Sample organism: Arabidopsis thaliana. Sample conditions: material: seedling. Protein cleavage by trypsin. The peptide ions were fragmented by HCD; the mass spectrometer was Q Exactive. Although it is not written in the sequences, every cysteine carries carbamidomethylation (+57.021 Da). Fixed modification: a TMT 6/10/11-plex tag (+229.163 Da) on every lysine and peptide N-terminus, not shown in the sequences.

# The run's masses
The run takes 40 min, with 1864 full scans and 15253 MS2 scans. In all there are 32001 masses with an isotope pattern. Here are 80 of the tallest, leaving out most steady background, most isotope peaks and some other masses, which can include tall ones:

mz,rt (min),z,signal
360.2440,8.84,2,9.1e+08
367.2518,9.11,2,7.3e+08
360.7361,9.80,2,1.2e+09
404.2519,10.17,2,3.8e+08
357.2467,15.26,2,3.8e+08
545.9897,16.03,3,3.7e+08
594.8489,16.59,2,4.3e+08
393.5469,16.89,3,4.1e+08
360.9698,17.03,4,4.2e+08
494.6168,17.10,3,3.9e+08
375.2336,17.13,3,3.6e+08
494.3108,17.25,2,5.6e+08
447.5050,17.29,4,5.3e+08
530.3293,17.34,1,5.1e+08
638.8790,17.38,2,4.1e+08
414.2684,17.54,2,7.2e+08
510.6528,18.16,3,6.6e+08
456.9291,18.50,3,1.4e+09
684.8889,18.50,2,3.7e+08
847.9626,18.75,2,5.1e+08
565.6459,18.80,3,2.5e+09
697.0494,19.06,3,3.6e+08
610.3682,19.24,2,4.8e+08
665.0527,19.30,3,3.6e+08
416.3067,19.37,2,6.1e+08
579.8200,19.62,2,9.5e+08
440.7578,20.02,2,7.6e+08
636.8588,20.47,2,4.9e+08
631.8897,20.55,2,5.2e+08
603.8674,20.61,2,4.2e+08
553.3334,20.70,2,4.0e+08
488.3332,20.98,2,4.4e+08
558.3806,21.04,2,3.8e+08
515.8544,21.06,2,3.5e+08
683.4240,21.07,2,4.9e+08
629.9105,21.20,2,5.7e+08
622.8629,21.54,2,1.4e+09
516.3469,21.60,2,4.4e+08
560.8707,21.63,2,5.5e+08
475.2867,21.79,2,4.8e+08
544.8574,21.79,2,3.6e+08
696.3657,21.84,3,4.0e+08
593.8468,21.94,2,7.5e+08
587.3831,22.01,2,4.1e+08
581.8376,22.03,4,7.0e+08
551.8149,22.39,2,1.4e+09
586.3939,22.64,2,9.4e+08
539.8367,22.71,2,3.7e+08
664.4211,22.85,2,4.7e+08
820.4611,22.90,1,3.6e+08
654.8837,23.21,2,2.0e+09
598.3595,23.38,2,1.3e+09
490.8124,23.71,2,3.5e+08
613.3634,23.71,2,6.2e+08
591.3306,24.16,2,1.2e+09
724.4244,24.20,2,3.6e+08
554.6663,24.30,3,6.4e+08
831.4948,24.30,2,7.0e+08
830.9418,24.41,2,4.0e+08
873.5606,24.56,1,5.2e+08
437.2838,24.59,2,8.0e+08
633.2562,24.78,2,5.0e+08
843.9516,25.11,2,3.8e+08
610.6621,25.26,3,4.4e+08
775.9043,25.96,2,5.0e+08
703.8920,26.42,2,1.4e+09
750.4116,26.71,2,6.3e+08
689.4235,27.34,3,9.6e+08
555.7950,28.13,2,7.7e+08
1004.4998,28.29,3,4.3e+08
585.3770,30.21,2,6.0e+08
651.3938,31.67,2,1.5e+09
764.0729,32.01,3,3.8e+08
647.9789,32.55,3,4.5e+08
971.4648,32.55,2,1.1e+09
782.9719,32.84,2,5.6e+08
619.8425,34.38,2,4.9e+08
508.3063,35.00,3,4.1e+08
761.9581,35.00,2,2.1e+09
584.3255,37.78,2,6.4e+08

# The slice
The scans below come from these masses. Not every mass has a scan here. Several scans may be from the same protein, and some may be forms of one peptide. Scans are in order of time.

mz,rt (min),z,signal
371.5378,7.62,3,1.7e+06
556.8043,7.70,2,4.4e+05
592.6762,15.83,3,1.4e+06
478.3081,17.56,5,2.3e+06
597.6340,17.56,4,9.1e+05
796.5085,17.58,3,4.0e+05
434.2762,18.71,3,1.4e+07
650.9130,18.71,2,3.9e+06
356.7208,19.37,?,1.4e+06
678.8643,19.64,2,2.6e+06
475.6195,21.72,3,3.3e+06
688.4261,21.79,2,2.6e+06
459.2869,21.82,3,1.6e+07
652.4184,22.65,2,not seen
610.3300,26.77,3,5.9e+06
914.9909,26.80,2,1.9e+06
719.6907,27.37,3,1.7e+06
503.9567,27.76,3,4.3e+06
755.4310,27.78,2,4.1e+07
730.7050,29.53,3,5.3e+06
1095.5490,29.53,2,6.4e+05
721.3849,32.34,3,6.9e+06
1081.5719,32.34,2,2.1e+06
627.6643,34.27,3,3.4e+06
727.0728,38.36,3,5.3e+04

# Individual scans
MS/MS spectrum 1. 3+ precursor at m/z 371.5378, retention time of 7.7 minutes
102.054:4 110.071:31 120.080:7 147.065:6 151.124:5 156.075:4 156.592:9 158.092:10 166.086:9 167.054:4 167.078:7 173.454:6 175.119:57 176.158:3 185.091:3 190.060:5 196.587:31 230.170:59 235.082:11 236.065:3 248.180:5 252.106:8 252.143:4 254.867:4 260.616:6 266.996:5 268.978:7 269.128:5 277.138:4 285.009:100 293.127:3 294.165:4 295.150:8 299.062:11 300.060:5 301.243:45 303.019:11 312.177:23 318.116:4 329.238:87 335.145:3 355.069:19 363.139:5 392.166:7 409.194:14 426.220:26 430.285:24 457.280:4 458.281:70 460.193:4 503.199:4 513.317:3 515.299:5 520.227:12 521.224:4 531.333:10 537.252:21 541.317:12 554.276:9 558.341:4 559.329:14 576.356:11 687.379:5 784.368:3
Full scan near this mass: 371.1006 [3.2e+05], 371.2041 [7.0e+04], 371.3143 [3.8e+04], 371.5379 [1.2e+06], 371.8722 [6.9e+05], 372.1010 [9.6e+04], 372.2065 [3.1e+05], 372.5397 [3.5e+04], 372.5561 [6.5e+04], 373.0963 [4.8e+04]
Ion assignments: 175.119 y1, 312.177 y2, 156.592 y2(2+), 426.220 y3, 554.276 y4, 784.368 y6, 329.238 b1, 458.281 b2, 559.329 b3, 158.092 y1-NH3, 294.165 y2-H2O, 295.150 y2-NH3, 409.194 y3-NH3, 537.252 y4-NH3, 269.128 y4-NH3(2+), 541.317 b3-H2O, 301.243 a1, 430.285 a2, 531.333 a3, 102.054 immonium E, 110.071 immonium H, 230.170 intact tag
Best match: VETQNHR
Confidence: 99%
From: Proteasome subunit alpha type-5-A (PAE1, O81149) (or a close relative)

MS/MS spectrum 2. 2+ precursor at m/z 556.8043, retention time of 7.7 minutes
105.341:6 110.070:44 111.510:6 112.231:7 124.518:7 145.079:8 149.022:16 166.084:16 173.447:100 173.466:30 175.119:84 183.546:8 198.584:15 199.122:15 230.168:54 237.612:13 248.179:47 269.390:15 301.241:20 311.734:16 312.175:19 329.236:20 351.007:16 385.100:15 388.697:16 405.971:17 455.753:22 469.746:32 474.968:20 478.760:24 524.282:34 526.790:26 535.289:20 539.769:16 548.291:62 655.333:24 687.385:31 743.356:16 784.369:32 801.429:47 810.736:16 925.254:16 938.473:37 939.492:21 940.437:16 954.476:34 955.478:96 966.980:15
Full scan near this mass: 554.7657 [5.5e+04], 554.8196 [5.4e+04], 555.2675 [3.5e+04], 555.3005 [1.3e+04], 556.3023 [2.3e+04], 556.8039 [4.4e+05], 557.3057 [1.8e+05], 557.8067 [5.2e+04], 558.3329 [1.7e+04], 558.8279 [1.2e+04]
The same neutral mass as scan 1, in a different charge state and at about the same time. Recurring here: scan 1's b1, y1, y2 and y6.
Ion assignments: 175.119 y1, 312.175 y2, 655.333 y5, 784.369 y6, 329.236 b1, 687.385 b4, 801.429 b5, 938.473 b6, 469.746 b6(2+), 301.241 a1, 548.291 prec-NH3(2+), 110.070 immonium H, 230.168 intact tag
Best match: VETQNHR
Confidence: 90%
From: Proteasome subunit alpha type-5-A (PAE1, O81149) (or a close relative)

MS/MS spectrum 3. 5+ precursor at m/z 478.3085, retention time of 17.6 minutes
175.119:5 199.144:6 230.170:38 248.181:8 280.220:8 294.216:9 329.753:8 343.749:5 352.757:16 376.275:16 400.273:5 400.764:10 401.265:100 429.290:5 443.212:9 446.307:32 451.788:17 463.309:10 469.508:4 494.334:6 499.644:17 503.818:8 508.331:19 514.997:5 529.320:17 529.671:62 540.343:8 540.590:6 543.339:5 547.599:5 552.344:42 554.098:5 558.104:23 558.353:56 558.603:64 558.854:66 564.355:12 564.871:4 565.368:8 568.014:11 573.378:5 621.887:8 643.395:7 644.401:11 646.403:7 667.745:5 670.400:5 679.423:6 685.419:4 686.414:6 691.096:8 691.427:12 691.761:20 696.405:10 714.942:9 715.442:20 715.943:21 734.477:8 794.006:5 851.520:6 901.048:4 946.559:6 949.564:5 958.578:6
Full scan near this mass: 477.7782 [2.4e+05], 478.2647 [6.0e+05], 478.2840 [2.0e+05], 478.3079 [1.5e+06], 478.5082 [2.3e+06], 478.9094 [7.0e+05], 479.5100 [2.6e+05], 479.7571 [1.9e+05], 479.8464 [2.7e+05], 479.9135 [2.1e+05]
Ion assignments: 376.275 y1, 446.307 y4(2+), 503.818 y5(2+), 552.344 y6(2+), 794.006 y10(2+), 529.671 y10(3+), 851.520 y11(2+), 568.014 y11(3+), 901.048 y12(2+), 294.216 b1(2+), 343.749 b2(2+), 401.265 b3(2+), 451.788 b4(2+), 508.331 b5(2+), 564.871 b6(2+), 499.644 b9(3+), 543.339 y6-H2O(2+), 621.887 y7-NH3(2+), 734.477 y9-H2O(2+), 230.170 intact tag
Best match: KVN[Deamidated]TLIRPDGTKK
Confidence: 99%
From: Large ribosomal subunit protein uL23z (RPL23AA, Q8LD46) (or a close relative)

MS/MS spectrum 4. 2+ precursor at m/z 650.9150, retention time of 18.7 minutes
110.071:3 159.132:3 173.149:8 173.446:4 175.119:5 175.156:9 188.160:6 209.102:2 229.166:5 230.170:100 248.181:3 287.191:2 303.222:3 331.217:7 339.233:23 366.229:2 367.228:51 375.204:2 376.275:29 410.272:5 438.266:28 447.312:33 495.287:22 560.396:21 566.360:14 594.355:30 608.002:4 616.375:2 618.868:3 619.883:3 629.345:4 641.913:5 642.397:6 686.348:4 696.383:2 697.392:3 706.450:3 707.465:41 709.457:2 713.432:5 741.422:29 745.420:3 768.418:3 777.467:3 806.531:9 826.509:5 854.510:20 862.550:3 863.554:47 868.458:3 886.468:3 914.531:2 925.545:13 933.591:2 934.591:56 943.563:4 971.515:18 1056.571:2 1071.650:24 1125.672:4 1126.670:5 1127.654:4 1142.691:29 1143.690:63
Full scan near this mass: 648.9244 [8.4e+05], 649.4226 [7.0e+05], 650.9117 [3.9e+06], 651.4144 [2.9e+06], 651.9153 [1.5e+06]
Ion assignments: 376.275 y1, 447.312 y2, 560.396 y3, 707.465 y4, 806.531 y5, 863.554 y6, 934.591 y7, 367.228 b1, 438.266 b2, 495.287 b3, 594.355 b4, 741.422 b5, 854.510 b6, 925.545 b7, 339.233 a1, 410.272 a2, 566.360 a4, 713.432 a5, 826.509 a6, 642.397 prec-NH3(2+), 375.204 AGVF internal, 110.071 immonium H, 230.170 intact tag
Best match: HAGVFIAK
Confidence: 90%
From: rRNA 2'-O-methyltransferase fibrillarin 1 (FIB1, Q9FEF8) (or a close relative)

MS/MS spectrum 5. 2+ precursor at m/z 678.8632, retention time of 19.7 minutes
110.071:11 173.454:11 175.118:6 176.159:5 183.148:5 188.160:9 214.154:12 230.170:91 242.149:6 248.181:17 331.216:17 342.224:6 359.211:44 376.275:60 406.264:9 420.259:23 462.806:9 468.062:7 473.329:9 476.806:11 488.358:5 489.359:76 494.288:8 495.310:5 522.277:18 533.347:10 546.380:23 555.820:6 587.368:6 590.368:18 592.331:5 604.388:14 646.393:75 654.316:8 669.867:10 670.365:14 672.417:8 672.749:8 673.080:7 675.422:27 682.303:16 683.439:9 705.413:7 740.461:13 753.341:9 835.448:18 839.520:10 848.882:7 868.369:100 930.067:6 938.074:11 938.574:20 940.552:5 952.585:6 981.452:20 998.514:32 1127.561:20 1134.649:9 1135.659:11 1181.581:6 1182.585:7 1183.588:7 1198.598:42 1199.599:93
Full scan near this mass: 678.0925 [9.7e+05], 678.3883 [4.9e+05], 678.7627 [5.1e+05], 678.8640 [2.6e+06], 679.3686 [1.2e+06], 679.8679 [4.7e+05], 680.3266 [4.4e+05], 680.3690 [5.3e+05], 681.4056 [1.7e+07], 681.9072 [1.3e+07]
Ion assignments: 376.275 y1, 489.359 y2, 604.388 y3, 675.422 y4, 835.448 y5, 998.514 y6, 359.211 b1, 522.277 b2, 682.303 b3, 753.341 b4, 868.369 b5, 981.452 b6, 331.216 a1, 654.316 a3, 230.170 intact tag
Best match: EYCADIK
Confidence: 99%
From: Tyrosine--tRNA ligase 2, cytoplasmic (At1g28350, F4HWL4)

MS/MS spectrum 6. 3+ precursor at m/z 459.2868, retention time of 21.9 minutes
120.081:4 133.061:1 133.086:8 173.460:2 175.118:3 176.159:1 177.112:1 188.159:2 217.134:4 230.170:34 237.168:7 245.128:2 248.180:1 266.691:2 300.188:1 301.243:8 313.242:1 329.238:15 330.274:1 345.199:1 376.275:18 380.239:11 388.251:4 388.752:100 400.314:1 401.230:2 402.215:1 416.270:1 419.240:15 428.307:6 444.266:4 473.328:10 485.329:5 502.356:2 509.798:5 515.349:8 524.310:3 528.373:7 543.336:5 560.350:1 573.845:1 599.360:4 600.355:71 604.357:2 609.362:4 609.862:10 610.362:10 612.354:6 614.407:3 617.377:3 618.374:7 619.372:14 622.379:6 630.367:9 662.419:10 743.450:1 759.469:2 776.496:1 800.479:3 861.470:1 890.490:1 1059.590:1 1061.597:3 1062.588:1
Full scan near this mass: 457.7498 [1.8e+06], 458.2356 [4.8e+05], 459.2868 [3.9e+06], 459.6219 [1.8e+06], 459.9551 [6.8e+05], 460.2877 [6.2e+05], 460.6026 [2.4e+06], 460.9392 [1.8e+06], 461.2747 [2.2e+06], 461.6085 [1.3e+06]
Ion assignments: 376.275 y1, 266.691 y2(2+), 776.496 y4, 388.752 y4(2+), 524.310 y7(2+), 329.238 b1, 428.307 b2, 485.329 b3, 600.355 b4, 515.349 y2-NH3, 662.419 y3-NH3, 759.469 y4-NH3, 380.239 y4-NH3(2+), 301.243 a1, 400.314 a2, 217.134 PF-CO internal, 245.128 PF internal, 401.230 PFR internal, 120.081 immonium F, 230.170 intact tag
Best match: VVGDPFRK
Confidence: 99%
From: Aldehyde dehydrogenase family 2 member B4, mitochondrial (ALDH2B4, Q9SU63)

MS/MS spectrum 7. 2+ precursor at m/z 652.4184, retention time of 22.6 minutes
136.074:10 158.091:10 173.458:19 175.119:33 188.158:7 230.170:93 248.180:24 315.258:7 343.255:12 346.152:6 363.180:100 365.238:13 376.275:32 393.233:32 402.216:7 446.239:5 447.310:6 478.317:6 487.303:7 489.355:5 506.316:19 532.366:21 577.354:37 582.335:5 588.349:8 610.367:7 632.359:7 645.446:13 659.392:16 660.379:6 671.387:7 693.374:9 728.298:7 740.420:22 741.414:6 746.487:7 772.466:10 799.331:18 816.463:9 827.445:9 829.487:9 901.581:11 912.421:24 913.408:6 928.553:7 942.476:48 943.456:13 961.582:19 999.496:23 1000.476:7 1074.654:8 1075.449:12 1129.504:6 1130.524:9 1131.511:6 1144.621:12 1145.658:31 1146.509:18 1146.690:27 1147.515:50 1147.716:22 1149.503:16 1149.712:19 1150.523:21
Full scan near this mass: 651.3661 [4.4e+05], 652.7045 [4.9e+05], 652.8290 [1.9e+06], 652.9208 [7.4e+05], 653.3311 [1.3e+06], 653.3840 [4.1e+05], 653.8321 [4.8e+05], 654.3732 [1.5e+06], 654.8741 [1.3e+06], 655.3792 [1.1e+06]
Ion assignments: 376.275 y1, 532.366 y3, 645.446 y4, 961.582 y8, 343.255 b1, 487.303 b3, 588.349 b4, 659.392 b5, 772.466 b6, 829.487 b7, 928.553 b8, 315.258 a1, 230.170 intact tag
Best match: LGSTAIGVK
Confidence: 90%
From: Proteasome subunit alpha type-5-A (PAE1, O81149) (or a close relative)
Looks chimeric with: YLAYSDGMR/2 at m/z 652.83, with 175.119 y1, 363.180 y3, 506.316 b2, 577.354 b3, 728.298 y6, 799.331 y7, 827.445 b5, 912.421 y8, 942.476 b6, 999.496 b7

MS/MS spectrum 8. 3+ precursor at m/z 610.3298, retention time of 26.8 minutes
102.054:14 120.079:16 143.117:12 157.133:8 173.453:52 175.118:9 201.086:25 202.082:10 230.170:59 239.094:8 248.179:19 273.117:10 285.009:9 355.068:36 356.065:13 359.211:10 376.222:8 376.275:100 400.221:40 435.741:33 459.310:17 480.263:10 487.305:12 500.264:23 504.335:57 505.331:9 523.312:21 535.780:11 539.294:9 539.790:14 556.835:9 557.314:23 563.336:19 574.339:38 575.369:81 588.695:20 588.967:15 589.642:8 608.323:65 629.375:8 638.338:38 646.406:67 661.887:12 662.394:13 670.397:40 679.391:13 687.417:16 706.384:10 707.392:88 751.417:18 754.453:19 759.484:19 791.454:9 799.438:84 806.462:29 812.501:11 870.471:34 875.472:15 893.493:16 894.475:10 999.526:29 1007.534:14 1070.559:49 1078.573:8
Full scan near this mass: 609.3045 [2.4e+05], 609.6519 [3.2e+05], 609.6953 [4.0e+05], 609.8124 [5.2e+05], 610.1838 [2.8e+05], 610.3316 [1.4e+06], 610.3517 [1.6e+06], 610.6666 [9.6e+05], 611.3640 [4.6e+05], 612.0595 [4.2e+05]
Ion assignments: 376.275 y1, 523.312 y2, 638.338 y3, 751.417 y4, 480.263 b2, 608.323 b3, 707.392 b4, 806.462 b5, 893.493 b6, 1007.534 b7, 1078.573 b8, 459.310 y2-CH4SO, 574.339 y3-CH4SO, 273.117 SNA internal, 400.221 VVSN internal, 230.170 intact tag
Best match: YSQVVSNALDM[Oxidation]K
Confidence: 90%
From: Small ribosomal subunit protein uS13z/uS13y/uS13x (RPS18A, P34788)

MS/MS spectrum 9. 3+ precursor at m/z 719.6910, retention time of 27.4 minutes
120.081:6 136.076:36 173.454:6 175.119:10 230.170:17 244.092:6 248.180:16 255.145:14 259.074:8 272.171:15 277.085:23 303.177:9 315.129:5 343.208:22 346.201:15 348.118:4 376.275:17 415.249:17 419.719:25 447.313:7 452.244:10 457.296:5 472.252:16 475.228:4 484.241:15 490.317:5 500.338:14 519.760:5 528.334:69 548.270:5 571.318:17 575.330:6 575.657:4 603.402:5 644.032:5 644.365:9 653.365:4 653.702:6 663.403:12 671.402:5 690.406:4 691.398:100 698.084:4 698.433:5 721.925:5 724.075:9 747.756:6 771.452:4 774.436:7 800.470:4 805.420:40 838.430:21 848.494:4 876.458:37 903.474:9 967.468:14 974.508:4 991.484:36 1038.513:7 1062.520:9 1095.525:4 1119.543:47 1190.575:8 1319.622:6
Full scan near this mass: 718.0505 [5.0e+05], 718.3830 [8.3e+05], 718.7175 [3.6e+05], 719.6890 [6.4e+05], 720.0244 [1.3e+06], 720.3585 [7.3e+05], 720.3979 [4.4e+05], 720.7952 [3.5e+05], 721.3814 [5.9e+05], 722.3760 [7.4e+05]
Ion assignments: 175.119 y1, 272.171 y2, 343.208 y3, 472.252 y4, 571.318 y5, 805.420 y7, 876.458 y8, 991.484 y9, 1062.520 y10, 1119.543 y11, 1190.575 y12, 1319.622 y13, 415.249 b2, 528.334 b3, 691.398 b4, 838.430 b5, 967.468 b6, 1038.513 b7, 1095.525 b8, 255.145 y2-NH3, 774.436 b5-CH4SO, 903.474 b6-CH4SO, 974.508 b7-CH4SO, 500.338 a3, 663.403 a4, 244.092 GAD internal, 259.074 M[Oxidation]E-H2O internal, 277.085 M[Oxidation]E internal, 315.129 AGAD internal, 120.081 immonium F, 136.076 immonium Y, 230.170 intact tag
Best match: ANLYM[Oxidation]EAGADASFVEAPR
Confidence: 90%
From: Carboxyvinyl-carboxyphosphonate phosphorylmutase, chloroplastic (AN1_LOCUS2281, A0A5S9VFC2)

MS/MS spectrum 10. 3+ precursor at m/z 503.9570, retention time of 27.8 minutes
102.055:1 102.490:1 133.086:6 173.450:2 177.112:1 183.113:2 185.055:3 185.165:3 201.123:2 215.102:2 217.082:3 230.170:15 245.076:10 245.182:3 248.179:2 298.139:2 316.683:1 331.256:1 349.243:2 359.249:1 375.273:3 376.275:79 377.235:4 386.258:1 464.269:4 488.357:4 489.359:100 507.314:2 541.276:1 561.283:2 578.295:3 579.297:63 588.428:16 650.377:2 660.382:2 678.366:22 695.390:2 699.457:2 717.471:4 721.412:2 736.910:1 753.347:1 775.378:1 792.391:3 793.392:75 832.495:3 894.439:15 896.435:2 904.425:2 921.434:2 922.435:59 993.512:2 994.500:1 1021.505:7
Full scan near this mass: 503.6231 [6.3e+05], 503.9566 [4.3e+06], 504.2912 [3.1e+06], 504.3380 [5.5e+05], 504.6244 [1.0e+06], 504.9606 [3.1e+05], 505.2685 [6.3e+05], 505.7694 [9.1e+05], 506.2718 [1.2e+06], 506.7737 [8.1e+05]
Ion assignments: 376.275 y1, 489.359 y2, 245.182 y2(2+), 588.428 y3, 717.471 y4, 832.495 y5, 377.235 b1, 464.269 b2, 579.297 b3, 678.366 b4, 793.392 b5, 922.435 b6, 1021.505 b7, 359.249 y1-NH3, 699.457 y4-H2O, 561.283 b3-H2O, 775.378 b5-H2O, 904.425 b6-H2O, 349.243 a1, 894.439 a6, 993.512 a7, 215.102 DV internal, 217.082 DE-CO internal, 245.076 DE internal, 102.055 immonium E, 230.170 intact tag
Best match: FSDVDEVIK
Confidence: 99%
From: Aldehyde dehydrogenase family 2 member B4, mitochondrial (ALDH2B4, Q9SU63)

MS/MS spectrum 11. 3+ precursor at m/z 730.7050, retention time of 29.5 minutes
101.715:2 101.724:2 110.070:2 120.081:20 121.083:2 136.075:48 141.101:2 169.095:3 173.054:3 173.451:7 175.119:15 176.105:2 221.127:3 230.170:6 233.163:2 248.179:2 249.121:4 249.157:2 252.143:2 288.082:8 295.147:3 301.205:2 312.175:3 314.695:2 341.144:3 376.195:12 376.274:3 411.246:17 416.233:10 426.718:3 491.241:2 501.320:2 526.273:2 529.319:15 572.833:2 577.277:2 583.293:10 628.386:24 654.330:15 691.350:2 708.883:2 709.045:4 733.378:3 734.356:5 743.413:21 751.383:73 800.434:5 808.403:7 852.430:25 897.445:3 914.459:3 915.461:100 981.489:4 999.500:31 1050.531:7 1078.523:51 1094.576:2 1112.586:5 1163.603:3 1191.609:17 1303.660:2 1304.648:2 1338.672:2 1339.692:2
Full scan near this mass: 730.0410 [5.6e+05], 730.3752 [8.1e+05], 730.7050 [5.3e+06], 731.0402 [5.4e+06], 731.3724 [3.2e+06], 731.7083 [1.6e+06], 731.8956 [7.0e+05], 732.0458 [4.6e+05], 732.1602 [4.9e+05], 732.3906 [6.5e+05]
Ion assignments: 175.119 y1, 312.175 y2, 411.246 y3, 526.273 y4, 583.293 y5, 654.330 y6, 751.383 y7, 376.195 y7(2+), 852.430 y8, 426.718 y8(2+), 999.500 y9, 1112.586 y10, 301.205 b1, 416.233 b2, 529.319 b3, 628.386 b4, 743.413 b5, 800.434 b6, 915.461 b7, 1078.523 b8, 1191.609 b9, 1338.672 b10, 295.147 y2-NH3, 733.378 y7-H2O, 734.356 y7-NH3, 981.489 y9-H2O, 1094.576 y10-H2O, 897.445 b7-H2O, 501.320 a3, 1050.531 a8, 141.101 PA-CO internal, 169.095 PA internal, 173.054 DG internal, 221.127 FT-CO internal, 249.121 FT internal, 288.082 DGD internal, 341.144 PAGD internal, 110.070 immonium H, 120.081 immonium F, 136.075 immonium Y, 230.170 intact tag, 121.083 immonium F M+1
Best match: ADLVDGDYLFTPAGDVHR
Confidence: 99%
From: DNA damage-repair/toleration protein DRT102 (DRT102, Q05212)

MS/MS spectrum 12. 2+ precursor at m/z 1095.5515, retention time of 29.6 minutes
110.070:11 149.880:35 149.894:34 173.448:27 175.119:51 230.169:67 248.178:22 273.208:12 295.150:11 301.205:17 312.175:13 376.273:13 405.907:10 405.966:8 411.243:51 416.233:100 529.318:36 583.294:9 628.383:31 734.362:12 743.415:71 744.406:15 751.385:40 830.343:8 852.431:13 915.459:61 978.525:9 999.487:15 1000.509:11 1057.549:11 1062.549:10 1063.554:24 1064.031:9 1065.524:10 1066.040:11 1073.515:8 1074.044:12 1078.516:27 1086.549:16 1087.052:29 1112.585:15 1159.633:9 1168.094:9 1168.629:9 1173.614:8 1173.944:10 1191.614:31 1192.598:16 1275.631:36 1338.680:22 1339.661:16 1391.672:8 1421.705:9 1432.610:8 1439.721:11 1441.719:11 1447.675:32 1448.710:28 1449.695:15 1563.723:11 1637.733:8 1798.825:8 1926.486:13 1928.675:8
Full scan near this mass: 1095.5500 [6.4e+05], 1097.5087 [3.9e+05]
Same neutral mass as scan 11, at another charge and at about the same time. Shared peaks include scan 11's y1, y2, y3, y5, y7, y8, y9 and y10.
Ion assignments: 175.119 y1, 312.175 y2, 411.243 y3, 583.294 y5, 751.385 y7, 852.431 y8, 999.487 y9, 1112.585 y10, 1275.631 y11, 1447.675 y13, 301.205 b1, 416.233 b2, 529.318 b3, 628.383 b4, 743.415 b5, 915.459 b7, 1078.516 b8, 1191.614 b9, 1338.680 b10, 1439.721 b11, 295.150 y2-NH3, 734.362 y7-NH3, 1173.614 b9-H2O, 1421.705 b11-H2O, 273.208 a1, 1086.549 prec-H2O(2+), 1087.052 prec-NH3(2+), 110.070 immonium H, 230.169 intact tag
Best match: ADLVDGDYLFTPAGDVHR
Confidence: 99%
From: DNA damage-repair/toleration protein DRT102 (DRT102, Q05212)

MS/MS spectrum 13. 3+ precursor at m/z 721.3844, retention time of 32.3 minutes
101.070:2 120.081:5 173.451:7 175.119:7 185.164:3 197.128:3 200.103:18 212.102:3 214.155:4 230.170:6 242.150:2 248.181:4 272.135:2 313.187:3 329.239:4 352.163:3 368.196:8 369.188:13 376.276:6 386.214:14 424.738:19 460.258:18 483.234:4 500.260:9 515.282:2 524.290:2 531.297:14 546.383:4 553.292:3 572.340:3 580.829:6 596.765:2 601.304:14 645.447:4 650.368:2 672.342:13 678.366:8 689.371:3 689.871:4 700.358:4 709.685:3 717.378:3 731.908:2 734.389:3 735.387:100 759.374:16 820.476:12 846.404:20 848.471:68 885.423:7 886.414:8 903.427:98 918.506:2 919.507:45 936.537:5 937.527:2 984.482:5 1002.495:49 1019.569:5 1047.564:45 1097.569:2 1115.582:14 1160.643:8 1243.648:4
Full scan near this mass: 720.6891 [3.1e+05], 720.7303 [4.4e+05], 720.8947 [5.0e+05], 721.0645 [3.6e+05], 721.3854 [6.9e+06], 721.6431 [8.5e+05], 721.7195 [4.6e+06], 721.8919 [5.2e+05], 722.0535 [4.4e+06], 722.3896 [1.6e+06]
Ion assignments: 175.119 y1, 386.214 y3, 500.260 y4, 601.304 y5, 672.342 y6, 759.374 y7, 846.404 y8, 903.427 y9, 1002.495 y10, 1115.582 y11, 1243.648 y12, 329.239 b1, 531.297 b3, 678.366 b4, 735.387 b5, 848.471 b6, 919.507 b7, 1047.564 b8, 1160.643 b9, 272.135 y2-NH3, 369.188 y3-NH3, 483.234 y4-NH3, 885.423 y9-H2O, 984.482 y10-H2O, 1097.569 y11-H2O, 717.378 b5-H2O, 650.368 a4, 820.476 a6, 1019.569 a8, 200.103 AQ internal, 212.102 NP internal, 214.155 QL-CO internal, 242.150 QL internal, 313.187 LAQ internal, 101.070 immonium Q, 120.081 immonium F, 230.170 intact tag
Best match: VSDFGLAQLVGSSATNPNR
Confidence: 99%
From: Probable inactive receptor kinase At1g48480 (RKL1, Q9LP77)

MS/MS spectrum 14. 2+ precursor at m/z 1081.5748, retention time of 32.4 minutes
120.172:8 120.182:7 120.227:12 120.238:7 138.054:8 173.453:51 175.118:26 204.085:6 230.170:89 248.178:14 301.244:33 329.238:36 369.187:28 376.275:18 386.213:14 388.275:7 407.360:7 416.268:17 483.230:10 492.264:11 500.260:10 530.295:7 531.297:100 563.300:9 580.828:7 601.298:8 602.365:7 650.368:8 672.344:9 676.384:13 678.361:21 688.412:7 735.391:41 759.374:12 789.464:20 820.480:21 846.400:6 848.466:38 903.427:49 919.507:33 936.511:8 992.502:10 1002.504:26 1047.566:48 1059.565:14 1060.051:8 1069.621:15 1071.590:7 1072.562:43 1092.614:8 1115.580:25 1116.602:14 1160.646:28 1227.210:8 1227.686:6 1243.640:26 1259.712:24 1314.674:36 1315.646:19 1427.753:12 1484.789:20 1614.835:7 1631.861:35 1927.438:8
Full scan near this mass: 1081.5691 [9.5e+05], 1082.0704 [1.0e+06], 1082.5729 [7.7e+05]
Same neutral mass as scan 13, at another charge and at about the same time. The peaks in common include scan 13's y5, y6, y7, y8, y9, y10, y11 and y12.
Ion assignments: 175.118 y1, 386.213 y3, 500.260 y4, 601.298 y5, 672.344 y6, 759.374 y7, 846.400 y8, 903.427 y9, 1002.504 y10, 1115.580 y11, 1243.640 y12, 1314.674 y13, 1427.753 y14, 1484.789 y15, 1631.861 y16, 329.238 b1, 416.268 b2, 531.297 b3, 678.361 b4, 735.391 b5, 848.466 b6, 919.507 b7, 1047.566 b8, 1160.646 b9, 1259.712 b10, 369.187 y3-NH3, 483.230 y4-NH3, 1614.835 y16-NH3, 301.244 a1, 388.275 a2, 650.368 a4, 820.480 a6, 1072.562 prec-H2O(2+), 230.170 intact tag
Best match: VSDFGLAQLVGSSATNPNR
Confidence: 99%
From: Probable inactive receptor kinase At1g48480 (RKL1, Q9LP77)

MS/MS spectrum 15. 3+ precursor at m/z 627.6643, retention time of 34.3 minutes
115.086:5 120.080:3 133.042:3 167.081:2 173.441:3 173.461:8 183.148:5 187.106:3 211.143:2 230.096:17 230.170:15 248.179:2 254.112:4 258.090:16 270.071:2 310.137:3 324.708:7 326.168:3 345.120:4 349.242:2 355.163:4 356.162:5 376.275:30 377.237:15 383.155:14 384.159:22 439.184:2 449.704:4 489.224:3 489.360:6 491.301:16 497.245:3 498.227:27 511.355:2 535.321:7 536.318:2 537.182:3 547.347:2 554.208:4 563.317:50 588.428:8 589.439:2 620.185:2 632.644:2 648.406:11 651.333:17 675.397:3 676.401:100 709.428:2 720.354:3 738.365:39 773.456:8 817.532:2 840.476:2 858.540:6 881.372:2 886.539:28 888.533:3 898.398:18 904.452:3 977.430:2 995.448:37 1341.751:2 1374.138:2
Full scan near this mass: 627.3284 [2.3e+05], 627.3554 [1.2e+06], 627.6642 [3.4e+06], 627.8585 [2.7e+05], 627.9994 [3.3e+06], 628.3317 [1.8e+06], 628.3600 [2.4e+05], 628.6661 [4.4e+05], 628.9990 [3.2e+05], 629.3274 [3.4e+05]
Ion assignments: 376.275 y1, 491.301 y2, 651.333 y3, 326.168 y3(2+), 738.365 y4, 898.398 y5, 449.704 y5(2+), 995.448 y6, 498.227 y6(2+), 377.237 b1, 563.317 b2, 676.401 b3, 773.456 b4, 886.539 b5, 720.354 y4-H2O, 881.372 y5-NH3, 977.430 y6-H2O, 489.224 y6-H2O(2+), 349.242 a1, 535.321 a2, 648.406 a3, 858.540 a5, 183.148 IP-CO internal, 211.143 IP internal, 230.096 PC-CO internal, 258.090 PC internal, 345.120 PCS internal, 120.080 immonium F, 133.042 immonium C(cam), 230.170 intact tag
Best match: FWIPLPCSCDK
Confidence: 99%
From: LysM domain-containing GPI-anchored protein 2 (LYM2, O23006)

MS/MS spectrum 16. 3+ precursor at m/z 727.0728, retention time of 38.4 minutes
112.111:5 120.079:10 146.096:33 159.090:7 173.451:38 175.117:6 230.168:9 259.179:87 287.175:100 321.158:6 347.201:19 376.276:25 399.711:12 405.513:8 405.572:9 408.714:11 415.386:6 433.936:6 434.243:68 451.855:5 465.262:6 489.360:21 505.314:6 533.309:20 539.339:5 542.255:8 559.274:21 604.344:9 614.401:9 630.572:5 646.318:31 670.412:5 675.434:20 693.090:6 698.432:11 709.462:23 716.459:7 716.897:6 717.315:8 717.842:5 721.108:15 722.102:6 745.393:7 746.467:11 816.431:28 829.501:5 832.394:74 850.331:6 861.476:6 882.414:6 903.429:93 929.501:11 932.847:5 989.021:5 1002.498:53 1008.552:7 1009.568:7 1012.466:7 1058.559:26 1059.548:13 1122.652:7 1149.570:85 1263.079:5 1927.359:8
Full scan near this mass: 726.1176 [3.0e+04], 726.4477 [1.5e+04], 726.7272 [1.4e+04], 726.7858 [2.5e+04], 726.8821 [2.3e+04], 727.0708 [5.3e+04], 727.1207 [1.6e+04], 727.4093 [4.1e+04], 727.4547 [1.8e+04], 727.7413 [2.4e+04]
Ion assignments: 376.276 y1, 489.360 y2, 675.434 y3, 746.467 y4, 745.393 b5, 816.431 b6, 929.501 b7, 1058.559 b8, 120.079 immonium F, 159.090 immonium W, 230.168 intact tag
Best match: TSPETALEIFDAWIK
Confidence: 90%
From: DNA damage-repair/toleration protein DRT102 (DRT102, Q05212)

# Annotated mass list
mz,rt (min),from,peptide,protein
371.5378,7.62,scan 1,VETQNHR,PAE1 (or a close relative)
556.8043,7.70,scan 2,VETQNHR,PAE1 (or a close relative)
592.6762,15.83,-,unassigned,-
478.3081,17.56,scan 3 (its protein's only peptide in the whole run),KVN[Deamidated]TLIRPDGTKK,RPL23AA (or a close relative) (rests on one peptide)
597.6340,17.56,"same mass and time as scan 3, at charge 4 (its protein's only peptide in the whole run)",KVN[Deamidated]TLIRPDGTKK,RPL23AA (or a close relative) (rests on one peptide)
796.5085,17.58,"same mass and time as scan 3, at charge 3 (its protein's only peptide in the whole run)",KVN[Deamidated]TLIRPDGTKK,RPL23AA (or a close relative) (rests on one peptide)
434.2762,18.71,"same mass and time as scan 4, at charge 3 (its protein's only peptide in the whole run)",HAGVFIAK,FIB1 (or a close relative) (rests on one peptide)
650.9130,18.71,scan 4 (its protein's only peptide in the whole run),HAGVFIAK,FIB1 (or a close relative) (rests on one peptide)
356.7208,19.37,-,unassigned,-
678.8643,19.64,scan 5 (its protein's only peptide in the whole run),EYCADIK,At1g28350 (rests on one peptide)
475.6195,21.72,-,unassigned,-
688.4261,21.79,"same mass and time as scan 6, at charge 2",VVGDPFRK,ALDH2B4
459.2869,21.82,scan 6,VVGDPFRK,ALDH2B4
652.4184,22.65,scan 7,LGSTAIGVK,PAE1 (or a close relative)
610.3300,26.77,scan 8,YSQVVSNALDM[Oxidation]K,RPS18A
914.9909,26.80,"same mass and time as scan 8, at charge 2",YSQVVSNALDM[Oxidation]K,RPS18A
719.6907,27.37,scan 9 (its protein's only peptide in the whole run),ANLYM[Oxidation]EAGADASFVEAPR,"Carboxyvinyl-carboxyphosphonate phosphorylmutase, chloroplastic (A0A5S9VFC2) (rests on one peptide)"
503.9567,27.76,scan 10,FSDVDEVIK,ALDH2B4
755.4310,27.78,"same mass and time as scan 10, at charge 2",FSDVDEVIK,ALDH2B4
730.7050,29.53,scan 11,ADLVDGDYLFTPAGDVHR,DRT102
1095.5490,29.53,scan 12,ADLVDGDYLFTPAGDVHR,DRT102
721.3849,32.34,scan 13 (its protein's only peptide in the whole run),VSDFGLAQLVGSSATNPNR,RKL1 (rests on one peptide)
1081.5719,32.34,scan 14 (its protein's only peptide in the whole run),VSDFGLAQLVGSSATNPNR,RKL1 (rests on one peptide)
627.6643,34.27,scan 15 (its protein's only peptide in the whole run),FWIPLPCSCDK,LYM2 (rests on one peptide)
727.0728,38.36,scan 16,TSPETALEIFDAWIK,DRT102

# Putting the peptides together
- Scans 1, 2 and 7: 2 peptides of Proteasome subunit alpha type-5-A (PAE1, O81149). These scans cover residues 33-41 and 94-100 of its 237 residues. Each could also come from a close relative.
- Scans 6 and 10: 2 peptides of Aldehyde dehydrogenase family 2 member B4, mitochondrial (ALDH2B4, Q9SU63). These scans cover residues 367-374 and 447-455 of its 538 residues.
- Scans 11, 12 and 16: 2 peptides of DNA damage-repair/toleration protein DRT102 (DRT102, Q05212). These scans cover residues 119-133 and 257-274 of its 310 residues.